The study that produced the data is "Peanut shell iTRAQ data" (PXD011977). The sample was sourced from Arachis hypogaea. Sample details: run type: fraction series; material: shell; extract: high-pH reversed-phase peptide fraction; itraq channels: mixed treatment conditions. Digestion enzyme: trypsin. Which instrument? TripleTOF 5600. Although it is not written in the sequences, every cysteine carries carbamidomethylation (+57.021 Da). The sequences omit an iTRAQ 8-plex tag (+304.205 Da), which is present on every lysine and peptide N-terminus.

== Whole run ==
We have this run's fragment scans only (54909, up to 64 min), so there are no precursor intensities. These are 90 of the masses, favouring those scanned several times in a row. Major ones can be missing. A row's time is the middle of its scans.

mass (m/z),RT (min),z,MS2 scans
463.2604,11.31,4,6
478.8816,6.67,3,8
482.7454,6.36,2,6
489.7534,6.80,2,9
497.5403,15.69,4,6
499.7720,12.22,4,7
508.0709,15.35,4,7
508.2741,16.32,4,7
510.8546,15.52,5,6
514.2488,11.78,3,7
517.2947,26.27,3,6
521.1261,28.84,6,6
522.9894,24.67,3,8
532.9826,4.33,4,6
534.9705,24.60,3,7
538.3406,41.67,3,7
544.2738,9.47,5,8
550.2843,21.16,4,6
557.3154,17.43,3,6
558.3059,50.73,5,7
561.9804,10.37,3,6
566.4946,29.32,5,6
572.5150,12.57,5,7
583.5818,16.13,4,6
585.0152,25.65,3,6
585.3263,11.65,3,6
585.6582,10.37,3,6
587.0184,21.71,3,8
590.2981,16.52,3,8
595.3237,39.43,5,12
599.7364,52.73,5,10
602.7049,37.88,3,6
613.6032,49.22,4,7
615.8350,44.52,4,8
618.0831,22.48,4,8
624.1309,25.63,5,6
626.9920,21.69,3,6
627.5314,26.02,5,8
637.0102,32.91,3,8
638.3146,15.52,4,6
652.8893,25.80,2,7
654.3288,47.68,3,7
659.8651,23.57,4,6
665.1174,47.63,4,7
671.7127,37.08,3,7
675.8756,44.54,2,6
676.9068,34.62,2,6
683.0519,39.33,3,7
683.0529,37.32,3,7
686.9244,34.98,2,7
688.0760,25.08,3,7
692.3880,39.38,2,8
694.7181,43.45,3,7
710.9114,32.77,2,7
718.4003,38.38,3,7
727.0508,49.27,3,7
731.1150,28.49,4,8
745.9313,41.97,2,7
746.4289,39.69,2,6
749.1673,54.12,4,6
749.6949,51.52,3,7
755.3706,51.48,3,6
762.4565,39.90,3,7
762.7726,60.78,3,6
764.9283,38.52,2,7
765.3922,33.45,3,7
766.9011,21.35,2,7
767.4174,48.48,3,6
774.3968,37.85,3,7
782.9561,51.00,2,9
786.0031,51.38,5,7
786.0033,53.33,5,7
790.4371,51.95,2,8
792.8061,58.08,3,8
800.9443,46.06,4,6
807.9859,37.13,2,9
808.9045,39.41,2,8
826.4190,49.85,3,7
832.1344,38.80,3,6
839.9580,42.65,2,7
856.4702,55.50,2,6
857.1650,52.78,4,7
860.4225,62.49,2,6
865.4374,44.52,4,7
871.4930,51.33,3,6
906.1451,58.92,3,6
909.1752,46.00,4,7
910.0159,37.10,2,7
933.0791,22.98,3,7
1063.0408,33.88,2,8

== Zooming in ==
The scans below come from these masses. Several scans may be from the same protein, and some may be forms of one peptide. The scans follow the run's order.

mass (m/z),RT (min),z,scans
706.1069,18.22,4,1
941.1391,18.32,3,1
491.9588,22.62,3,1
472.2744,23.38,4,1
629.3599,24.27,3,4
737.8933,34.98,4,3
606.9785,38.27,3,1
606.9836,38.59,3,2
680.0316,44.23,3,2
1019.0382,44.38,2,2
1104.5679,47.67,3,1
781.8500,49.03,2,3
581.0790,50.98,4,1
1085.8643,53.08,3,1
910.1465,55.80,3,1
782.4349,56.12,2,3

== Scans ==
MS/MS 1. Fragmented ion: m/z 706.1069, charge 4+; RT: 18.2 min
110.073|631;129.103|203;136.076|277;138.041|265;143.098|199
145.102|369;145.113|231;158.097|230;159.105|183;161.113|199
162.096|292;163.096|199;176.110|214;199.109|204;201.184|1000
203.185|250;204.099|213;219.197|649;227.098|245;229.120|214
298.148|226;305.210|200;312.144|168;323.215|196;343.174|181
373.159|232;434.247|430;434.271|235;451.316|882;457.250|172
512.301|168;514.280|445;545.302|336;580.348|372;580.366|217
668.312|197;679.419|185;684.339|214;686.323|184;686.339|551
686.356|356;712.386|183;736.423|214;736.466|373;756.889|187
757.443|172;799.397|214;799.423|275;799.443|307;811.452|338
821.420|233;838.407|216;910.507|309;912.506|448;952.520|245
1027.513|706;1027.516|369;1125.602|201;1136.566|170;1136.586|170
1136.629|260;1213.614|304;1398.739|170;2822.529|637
Matched peaks: [(451.316, "y1"), (110.073, "immonium H"), (686.339, "b3"), (912.506, "b5"), (514.280, "b6++"), (434.247, "b1"), (1027.516, "b6"), (1213.614, "b8"), (799.423, "b4"), (952.520, "y6"), (821.420, "b12++"), (580.366, "y2"), (305.210, "intact tag"), (756.889, "b11++"), (679.419, "y3"), (1398.739, "b10")]
Putative peptide: EHDLLDVSGQNEEVSEGVEK - 0.99

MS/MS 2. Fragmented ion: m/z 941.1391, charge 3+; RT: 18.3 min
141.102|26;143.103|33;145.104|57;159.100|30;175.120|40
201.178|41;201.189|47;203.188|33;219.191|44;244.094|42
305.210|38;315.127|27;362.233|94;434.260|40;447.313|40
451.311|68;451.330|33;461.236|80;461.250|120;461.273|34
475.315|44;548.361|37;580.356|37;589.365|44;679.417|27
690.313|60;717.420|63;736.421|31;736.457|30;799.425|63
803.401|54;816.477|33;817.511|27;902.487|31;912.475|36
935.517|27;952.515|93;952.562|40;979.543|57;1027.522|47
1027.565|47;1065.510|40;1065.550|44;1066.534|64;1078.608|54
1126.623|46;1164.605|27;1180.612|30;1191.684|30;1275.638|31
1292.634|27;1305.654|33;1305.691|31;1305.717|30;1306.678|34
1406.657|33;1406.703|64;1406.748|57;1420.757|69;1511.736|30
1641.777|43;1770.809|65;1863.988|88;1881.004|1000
The same neutral mass as scan 1, in a different charge state and at about the same time. Recurring here: that scan's b4, b6, y1, y2, y3 and y6.
Matched peaks: [(952.515, "y6"), (451.311, "y1"), (1770.809, "b13"), (1406.703, "y10-NH3"), (799.425, "b4"), (1027.522, "b6"), (1126.623, "b7"), (1641.777, "b12"), (434.260, "b1"), (305.210, "intact tag"), (580.356, "y2"), (736.457, "y4"), (1180.612, "y8"), (679.417, "y3"), (1292.634, "y9-NH3"), (935.517, "y6-NH3")]
Putative peptide: EHDLLDVSGQNEEVSEGVEK - 0.99

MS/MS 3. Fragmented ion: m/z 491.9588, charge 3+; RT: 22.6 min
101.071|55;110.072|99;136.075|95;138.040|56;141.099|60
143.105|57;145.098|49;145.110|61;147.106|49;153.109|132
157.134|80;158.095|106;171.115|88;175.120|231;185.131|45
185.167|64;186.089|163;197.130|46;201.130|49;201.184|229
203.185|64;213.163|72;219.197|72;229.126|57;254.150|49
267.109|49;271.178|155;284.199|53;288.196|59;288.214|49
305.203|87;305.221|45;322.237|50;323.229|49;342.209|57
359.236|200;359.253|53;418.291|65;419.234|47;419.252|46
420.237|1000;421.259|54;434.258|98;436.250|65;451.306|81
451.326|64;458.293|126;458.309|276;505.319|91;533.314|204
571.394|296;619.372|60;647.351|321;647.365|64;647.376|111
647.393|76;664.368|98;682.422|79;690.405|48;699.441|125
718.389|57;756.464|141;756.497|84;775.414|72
Matched peaks: [(420.237, "b1"), (571.394, "y5"), (458.309, "y4"), (175.120, "y1"), (533.314, "b2"), (359.236, "y3"), (271.178, "y2-NH3"), (756.464, "y7"), (699.441, "y6"), (158.095, "y1-NH3"), (505.319, "a2"), (682.422, "y6-NH3"), (775.414, "b5"), (647.365, "b3"), (619.372, "a3"), (288.196, "y2"), (718.389, "b4"), (342.209, "y3-NH3"), (101.071, "immonium Q"), (690.405, "a4")]
Putative peptide: DINAGQLVALR - 0.99

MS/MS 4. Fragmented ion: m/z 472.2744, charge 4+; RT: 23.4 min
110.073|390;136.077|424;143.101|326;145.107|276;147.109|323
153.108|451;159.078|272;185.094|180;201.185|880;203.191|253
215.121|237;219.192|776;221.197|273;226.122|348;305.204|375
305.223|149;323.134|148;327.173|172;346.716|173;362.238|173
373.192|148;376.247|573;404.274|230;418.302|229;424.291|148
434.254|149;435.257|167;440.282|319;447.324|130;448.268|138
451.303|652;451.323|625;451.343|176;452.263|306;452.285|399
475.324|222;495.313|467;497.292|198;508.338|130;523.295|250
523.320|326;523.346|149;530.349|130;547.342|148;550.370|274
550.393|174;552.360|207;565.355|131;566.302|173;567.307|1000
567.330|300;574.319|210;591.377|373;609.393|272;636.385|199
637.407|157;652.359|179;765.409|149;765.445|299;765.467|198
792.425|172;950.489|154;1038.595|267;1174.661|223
Matched peaks: [(567.307, "b2"), (451.323, "y1"), (452.285, "b1"), (305.204, "y3++"), (591.377, "y3-H2O"), (609.393, "y3"), (552.360, "y2"), (346.716, "y4-H2O++"), (792.425, "b4"), (950.489, "b6"), (424.291, "a1")]
Putative peptide: FDPQTGLLTGTK - 0.99

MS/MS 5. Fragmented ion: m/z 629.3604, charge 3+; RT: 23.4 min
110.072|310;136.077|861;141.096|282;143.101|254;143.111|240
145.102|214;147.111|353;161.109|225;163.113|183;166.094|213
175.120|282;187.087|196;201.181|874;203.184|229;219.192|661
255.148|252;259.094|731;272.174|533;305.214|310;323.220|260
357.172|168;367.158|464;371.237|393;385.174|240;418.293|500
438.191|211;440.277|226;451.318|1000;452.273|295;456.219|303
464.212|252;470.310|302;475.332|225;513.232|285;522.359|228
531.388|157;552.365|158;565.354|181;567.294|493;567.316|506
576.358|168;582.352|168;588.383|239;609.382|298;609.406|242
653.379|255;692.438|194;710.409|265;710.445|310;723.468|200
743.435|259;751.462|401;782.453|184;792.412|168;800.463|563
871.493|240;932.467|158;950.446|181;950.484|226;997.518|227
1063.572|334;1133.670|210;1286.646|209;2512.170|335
The same neutral mass as scan 4, in a different charge state and at about the same time. Recurring here: that scan's b2, b4, b6, y1, y2 and y3.
Matched peaks: [(451.318, "y1"), (567.316, "b2"), (1063.572, "b7"), (305.214, "intact tag"), (710.445, "y4"), (609.382, "y3"), (452.273, "b1"), (950.484, "b6"), (692.438, "y4-H2O"), (792.412, "b4"), (552.365, "y2"), (932.467, "b6-H2O")]
Putative peptide: FDPQTGLLTGTK - 0.99

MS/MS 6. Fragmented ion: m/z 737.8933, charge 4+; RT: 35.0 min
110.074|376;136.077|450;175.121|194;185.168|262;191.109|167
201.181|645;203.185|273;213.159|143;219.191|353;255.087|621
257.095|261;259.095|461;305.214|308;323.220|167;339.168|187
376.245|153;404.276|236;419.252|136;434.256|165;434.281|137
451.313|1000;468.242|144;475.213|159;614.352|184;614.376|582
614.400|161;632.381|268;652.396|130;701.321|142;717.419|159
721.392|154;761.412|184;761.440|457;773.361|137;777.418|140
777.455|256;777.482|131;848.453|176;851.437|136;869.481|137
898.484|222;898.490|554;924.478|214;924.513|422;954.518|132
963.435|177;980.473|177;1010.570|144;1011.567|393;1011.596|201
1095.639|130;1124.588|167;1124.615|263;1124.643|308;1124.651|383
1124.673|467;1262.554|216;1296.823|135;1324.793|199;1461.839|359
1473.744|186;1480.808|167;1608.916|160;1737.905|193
Matched peaks: [(451.313, "y1"), (614.376, "y2"), (898.490, "b5"), (761.440, "b4"), (136.077, "immonium Y"), (924.513, "y4"), (1011.567, "b6"), (1124.651, "b7"), (110.074, "immonium H"), (1124.643, "y6"), (632.381, "b3"), (777.455, "y3"), (404.276, "b1"), (1737.905, "b14"), (1480.808, "b11"), (1608.916, "b13"), (434.281, "y1-NH3"), (869.481, "b14++"), (954.518, "b16-H2O++")]
Putative peptide: VIDEHLIPSATAGESTVFYYK - 0.99

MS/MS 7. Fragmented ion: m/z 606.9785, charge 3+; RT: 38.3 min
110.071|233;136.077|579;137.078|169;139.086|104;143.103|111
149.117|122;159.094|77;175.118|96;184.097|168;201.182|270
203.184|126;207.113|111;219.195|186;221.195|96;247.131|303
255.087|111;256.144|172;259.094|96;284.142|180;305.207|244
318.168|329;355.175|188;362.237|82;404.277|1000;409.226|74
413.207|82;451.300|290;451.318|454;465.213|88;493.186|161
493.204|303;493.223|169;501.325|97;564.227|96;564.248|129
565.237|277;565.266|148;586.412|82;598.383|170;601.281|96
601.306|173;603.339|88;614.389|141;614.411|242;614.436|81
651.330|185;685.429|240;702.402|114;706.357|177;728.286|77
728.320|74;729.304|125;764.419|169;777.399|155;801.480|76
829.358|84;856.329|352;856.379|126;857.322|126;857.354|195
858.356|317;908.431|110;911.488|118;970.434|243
Matched peaks: [(136.077, "immonium Y"), (305.207, "intact tag"), (651.330, "y5"), (706.357, "b4"), (601.306, "prec-NH3+++"), (764.419, "y6"), (137.078, "immonium Y iso1"), (777.399, "b5"), (911.488, "y7"), (908.431, "b6"), (175.118, "y1"), (362.237, "b1"), (409.226, "y3")]
Putative peptide: GTNEAMFIIEAYR - 0.90

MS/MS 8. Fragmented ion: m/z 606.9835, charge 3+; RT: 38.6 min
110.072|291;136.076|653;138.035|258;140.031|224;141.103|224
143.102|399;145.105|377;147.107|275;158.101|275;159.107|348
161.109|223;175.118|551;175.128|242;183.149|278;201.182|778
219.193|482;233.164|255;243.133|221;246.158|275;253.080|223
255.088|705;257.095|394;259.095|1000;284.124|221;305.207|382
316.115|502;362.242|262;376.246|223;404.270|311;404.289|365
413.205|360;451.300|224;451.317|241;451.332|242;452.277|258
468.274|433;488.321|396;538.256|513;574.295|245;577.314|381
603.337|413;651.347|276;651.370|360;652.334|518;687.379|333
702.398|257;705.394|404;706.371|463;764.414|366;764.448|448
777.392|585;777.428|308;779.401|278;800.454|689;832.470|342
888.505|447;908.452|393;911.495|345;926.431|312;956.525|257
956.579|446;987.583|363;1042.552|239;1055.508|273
The same precursor as scan 7 and at about the same time. Recurring here: scan 7's b4, b5, y1 and y7.
Matched peaks: [(136.076, "immonium Y"), (777.392, "b5"), (175.118, "y1"), (538.256, "y4"), (706.371, "b4"), (908.452, "b6"), (577.314, "b3"), (911.495, "y7"), (651.347, "y5"), (1055.508, "b7"), (1042.552, "y8")]
Putative peptide: GTNEAMFIIEAYR - 0.90

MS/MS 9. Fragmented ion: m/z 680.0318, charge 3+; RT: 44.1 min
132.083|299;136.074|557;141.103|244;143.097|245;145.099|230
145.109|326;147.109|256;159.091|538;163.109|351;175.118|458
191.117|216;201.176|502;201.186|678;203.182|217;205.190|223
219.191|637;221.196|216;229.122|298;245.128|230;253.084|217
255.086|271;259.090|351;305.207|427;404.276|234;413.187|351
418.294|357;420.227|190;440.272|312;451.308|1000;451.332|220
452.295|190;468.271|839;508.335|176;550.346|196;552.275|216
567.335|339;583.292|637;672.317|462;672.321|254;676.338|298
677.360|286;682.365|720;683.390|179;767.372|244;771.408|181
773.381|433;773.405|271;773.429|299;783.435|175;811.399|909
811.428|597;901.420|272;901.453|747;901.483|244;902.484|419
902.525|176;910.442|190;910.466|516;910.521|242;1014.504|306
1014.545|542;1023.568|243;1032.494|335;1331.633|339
Matched peaks: [(468.271, "b1"), (901.453, "y8"), (682.365, "b3"), (811.428, "b4"), (136.074, "immonium Y"), (1014.545, "y9"), (159.091, "immonium W"), (910.466, "b5"), (175.118, "y1"), (567.335, "b2"), (676.338, "y5"), (773.405, "y6"), (1023.568, "b6"), (245.128, "y2-NH3")]
Putative peptide: YVDEVIIGAPWEVSR at M+1 - 0.99

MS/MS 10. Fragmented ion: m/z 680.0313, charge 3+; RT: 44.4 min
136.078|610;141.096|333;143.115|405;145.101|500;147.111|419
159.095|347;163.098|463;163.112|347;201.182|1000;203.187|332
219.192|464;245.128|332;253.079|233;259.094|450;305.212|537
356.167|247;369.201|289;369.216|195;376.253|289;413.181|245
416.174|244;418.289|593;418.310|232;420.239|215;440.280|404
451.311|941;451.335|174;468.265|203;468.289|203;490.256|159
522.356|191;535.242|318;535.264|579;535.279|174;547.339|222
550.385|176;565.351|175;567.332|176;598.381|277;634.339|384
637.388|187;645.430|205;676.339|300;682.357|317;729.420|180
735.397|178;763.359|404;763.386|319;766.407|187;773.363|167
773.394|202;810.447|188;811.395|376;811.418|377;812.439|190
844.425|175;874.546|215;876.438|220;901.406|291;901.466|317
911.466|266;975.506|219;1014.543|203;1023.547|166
Matched peaks: [(136.078, "immonium Y"), (305.212, "intact tag"), (440.280, "a1"), (811.418, "b4"), (245.128, "y2-NH3"), (901.466, "y8"), (676.339, "y5"), (1014.543, "y9"), (773.394, "y6"), (844.425, "y7"), (1023.547, "b6"), (490.256, "y4")]
Putative peptide: YVDEVIIGAPWEVSR at M+1 - 0.75

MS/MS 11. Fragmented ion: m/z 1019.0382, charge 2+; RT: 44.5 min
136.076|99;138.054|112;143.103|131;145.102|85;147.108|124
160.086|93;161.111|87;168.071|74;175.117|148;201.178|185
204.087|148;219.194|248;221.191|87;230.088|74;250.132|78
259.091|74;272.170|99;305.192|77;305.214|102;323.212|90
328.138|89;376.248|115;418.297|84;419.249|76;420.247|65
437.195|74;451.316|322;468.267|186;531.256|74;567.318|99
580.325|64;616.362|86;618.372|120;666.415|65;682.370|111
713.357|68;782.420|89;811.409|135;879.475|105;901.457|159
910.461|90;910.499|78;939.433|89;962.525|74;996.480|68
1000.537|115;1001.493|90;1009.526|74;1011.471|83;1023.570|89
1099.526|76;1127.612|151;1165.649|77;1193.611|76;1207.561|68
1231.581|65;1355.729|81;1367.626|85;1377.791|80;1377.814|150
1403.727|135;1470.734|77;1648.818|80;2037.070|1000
Matched peaks: [(468.267, "b1"), (901.457, "y8"), (1127.612, "y10"), (175.117, "y1"), (811.409, "b4"), (682.370, "b3"), (305.214, "intact tag"), (136.076, "immonium Y"), (1023.570, "b6"), (1355.729, "y12"), (910.499, "b5"), (1470.734, "y13")]
Putative peptide: YVDEVIIGAPWEVSR - 0.99

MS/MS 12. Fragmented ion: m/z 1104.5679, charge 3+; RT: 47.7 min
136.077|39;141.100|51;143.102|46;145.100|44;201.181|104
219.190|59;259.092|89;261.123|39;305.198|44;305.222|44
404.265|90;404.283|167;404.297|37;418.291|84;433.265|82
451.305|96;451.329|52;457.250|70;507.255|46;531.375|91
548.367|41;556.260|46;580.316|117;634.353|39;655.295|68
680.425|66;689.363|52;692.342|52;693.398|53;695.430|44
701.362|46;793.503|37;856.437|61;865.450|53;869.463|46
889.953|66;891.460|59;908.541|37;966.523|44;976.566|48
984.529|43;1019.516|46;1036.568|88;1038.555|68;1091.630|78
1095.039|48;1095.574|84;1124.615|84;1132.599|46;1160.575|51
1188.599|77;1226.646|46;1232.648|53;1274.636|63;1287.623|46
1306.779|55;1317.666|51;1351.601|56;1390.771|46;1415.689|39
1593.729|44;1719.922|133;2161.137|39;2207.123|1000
Matched peaks: [(404.283, "b1"), (1719.922, "b12"), (1124.615, "y8"), (680.425, "y4"), (1390.771, "b9"), (793.503, "y5"), (908.541, "y6")]
Putative peptide: VPLPQHLWDVDDVQQLSEDIGTAK - 0.90

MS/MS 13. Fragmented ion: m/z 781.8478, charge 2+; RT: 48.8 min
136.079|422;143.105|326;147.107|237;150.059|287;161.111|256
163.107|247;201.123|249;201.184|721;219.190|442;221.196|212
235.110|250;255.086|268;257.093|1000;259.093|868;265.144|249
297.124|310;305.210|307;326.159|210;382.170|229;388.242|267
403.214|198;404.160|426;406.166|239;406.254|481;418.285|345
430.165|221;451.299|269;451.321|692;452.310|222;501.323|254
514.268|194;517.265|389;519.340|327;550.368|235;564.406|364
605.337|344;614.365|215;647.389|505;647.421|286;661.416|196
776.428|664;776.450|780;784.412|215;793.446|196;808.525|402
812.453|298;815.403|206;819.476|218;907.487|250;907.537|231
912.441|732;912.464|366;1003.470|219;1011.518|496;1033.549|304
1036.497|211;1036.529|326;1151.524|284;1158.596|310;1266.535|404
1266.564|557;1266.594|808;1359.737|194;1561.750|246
Matched peaks: [(1266.594, "b8"), (776.450, "b4"), (406.254, "b1"), (519.340, "b2"), (1036.529, "b6"), (297.124, "y2"), (305.210, "intact tag"), (150.059, "y1"), (907.487, "b5")]
Putative peptide: TLQEMEDDFM - 0.99

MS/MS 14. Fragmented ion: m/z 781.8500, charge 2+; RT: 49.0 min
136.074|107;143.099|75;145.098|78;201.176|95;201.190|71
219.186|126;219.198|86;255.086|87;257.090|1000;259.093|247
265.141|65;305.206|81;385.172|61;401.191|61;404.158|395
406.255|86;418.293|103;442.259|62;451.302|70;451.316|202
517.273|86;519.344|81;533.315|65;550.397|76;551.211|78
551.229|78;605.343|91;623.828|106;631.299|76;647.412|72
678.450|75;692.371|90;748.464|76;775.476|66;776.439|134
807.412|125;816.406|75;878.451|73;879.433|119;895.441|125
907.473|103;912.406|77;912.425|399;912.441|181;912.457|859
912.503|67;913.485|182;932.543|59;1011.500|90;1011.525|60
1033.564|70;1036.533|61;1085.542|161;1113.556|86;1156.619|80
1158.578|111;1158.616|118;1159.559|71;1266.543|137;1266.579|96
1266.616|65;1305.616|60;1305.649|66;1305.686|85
The same precursor as scan 13 and at about the same time. Shared peaks include that scan's b1, b2, b4, b5, b6 and b8.
Matched peaks: [(776.439, "b4"), (907.473, "b5"), (1266.579, "b8"), (406.255, "b1"), (519.344, "b2"), (647.412, "b3"), (1036.533, "b6")]
Putative peptide: TLQEMEDDFM - 0.90

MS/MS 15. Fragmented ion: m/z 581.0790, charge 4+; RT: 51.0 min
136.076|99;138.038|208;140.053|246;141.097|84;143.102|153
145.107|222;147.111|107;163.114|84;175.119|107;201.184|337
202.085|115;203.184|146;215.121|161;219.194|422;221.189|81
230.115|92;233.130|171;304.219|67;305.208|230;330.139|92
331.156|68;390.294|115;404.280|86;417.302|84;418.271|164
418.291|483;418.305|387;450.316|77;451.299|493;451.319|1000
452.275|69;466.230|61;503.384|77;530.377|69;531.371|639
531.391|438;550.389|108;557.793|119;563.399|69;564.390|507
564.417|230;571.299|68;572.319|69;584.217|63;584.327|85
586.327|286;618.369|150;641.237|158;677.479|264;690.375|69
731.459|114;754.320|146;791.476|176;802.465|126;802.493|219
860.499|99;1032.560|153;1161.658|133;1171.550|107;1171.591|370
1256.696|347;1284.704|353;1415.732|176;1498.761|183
Matched peaks: no assignments
Putative peptide: not identified

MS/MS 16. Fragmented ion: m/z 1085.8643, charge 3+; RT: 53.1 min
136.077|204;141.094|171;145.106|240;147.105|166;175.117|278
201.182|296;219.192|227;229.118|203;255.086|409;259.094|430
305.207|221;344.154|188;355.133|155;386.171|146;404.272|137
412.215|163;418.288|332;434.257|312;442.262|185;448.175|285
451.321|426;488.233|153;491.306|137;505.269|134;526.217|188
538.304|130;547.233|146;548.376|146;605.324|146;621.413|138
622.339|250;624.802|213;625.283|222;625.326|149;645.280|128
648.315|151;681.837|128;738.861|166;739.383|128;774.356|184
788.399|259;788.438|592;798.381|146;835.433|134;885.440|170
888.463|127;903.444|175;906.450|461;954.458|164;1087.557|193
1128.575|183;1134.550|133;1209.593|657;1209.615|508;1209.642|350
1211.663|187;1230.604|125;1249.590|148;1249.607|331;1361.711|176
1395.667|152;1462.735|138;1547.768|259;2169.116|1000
Matched peaks: [(1209.615, "y10"), (906.450, "b5"), (1249.607, "b8"), (175.117, "y1"), (1547.768, "b11"), (136.077, "immonium Y"), (442.262, "b1"), (885.440, "y7"), (738.861, "b10++"), (412.215, "internal PNLS"), (1395.667, "y12"), (605.324, "b2"), (835.433, "b4"), (1134.550, "b7"), (681.837, "b9++"), (888.463, "b5-H2O")]
Putative peptide: HYTEALDDLNAAIEADPNLSEAYLFR - 0.90

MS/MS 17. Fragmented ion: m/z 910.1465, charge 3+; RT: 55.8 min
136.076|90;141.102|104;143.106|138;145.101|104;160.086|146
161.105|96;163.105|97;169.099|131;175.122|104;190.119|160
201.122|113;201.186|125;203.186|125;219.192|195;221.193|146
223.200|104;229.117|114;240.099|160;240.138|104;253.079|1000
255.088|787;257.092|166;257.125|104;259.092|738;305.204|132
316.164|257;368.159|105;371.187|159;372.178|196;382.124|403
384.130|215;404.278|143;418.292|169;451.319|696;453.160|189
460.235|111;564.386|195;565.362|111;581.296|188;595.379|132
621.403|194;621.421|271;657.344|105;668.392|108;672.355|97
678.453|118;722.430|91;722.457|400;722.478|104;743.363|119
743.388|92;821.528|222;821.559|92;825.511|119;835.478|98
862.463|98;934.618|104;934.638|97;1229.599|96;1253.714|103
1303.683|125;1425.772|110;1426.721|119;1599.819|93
Matched peaks: [(451.319, "y1"), (404.278, "b1"), (1303.683, "b10"), (825.511, "y4"), (678.453, "y3"), (565.362, "y2"), (1425.772, "y10"), (862.463, "b5")]
Putative peptide: VSN(deam)QQGLEAAVEATAEFLNK - 0.45; else VSNQQ(deam)GLEAAVEATAEFLNK - 0.15; else VSNQ(deam)QGLEAAVEATAEFLNK - 0.15

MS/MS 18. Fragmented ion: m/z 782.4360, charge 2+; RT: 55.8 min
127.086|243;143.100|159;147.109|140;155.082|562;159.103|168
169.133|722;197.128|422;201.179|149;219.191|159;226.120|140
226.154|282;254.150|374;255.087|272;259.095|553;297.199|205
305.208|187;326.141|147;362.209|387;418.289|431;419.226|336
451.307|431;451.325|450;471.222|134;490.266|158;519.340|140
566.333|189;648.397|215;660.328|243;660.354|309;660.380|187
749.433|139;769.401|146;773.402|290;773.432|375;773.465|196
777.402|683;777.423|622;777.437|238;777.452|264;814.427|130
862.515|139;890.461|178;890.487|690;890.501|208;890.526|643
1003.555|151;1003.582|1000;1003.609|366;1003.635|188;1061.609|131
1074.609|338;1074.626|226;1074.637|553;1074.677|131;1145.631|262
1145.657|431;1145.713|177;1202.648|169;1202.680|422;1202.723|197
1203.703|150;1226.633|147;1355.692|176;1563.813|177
Matched peaks: [(890.526, "b5"), (777.423, "b4"), (1074.637, "b7"), (1145.657, "b8"), (418.289, "b1"), (1202.680, "b9"), (362.209, "y3"), (773.432, "prec-H2O++"), (254.150, "internal GPV"), (1003.609, "b6"), (419.226, "y4"), (648.397, "b3"), (490.266, "y5"), (226.120, "internal AGP"), (519.340, "b2"), (749.433, "a4"), (862.515, "a5")]
Putative peptide: LTEEILAAGPVF - 0.99

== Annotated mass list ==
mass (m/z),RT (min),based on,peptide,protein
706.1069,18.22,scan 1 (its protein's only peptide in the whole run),EHDLLDVSGQNEEVSEGVEK,EF-hand domain-containing protein (A0A445CID3) (rests on one peptide)
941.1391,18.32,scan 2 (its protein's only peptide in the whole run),EHDLLDVSGQNEEVSEGVEK,EF-hand domain-containing protein (A0A445CID3) (rests on one peptide)
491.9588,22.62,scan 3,DINAGQLVALR,Protein TIC110 (A0A445C7A4)
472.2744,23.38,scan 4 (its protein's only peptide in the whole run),FDPQTGLLTGTK,UDP-N-acetylglucosamine--dolichyl-phosphate N-acetylglucosaminephosphotransferase (A0A445E0S2) (rests on one peptide)
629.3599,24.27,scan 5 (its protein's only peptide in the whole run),FDPQTGLLTGTK,UDP-N-acetylglucosamine--dolichyl-phosphate N-acetylglucosaminephosphotransferase (A0A445E0S2) (rests on one peptide)
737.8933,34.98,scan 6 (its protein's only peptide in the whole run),VIDEHLIPSATAGESTVFYYK,a variant or close relative of 14-3-3 domain-containing protein (A0A445C9D4) (rests on one peptide)
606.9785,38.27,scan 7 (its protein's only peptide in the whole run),GTNEAMFIIEAYR,DUF3700 domain-containing protein (A0A445BBE0) (rests on one peptide)
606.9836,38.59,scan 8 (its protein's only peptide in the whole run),GTNEAMFIIEAYR,DUF3700 domain-containing protein (A0A445BBE0) (rests on one peptide)
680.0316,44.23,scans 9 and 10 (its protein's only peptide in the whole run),YVDEVIIGAPWEVSR at M+1,PECT (rests on one peptide)
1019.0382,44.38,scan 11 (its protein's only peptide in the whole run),YVDEVIIGAPWEVSR,PECT (rests on one peptide)
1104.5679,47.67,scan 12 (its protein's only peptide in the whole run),VPLPQHLWDVDDVQQLSEDIGTAK,Golgi to ER traffic protein (A0A445DEM7) (rests on one peptide)
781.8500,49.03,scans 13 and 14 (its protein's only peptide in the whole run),TLQEMEDDFM,NFACT RNA-binding domain-containing protein (A0A445B4C9) (rests on one peptide)
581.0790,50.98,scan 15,no label,-
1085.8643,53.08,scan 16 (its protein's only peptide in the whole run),HYTEALDDLNAAIEADPNLSEAYLFR,J domain-containing protein (A0A444YN63) (rests on one peptide)
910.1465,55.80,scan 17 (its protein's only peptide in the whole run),VSN(deam)QQGLEAAVEATAEFLNK (only a guess),"pyruvate decarboxylase (A0A445BBS5), if the peptide is right (rests on one peptide)"
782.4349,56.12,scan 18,LTEEILAAGPVF,a variant or close relative of phosphoenolpyruvate carboxykinase (ATP) (A0A445BU86)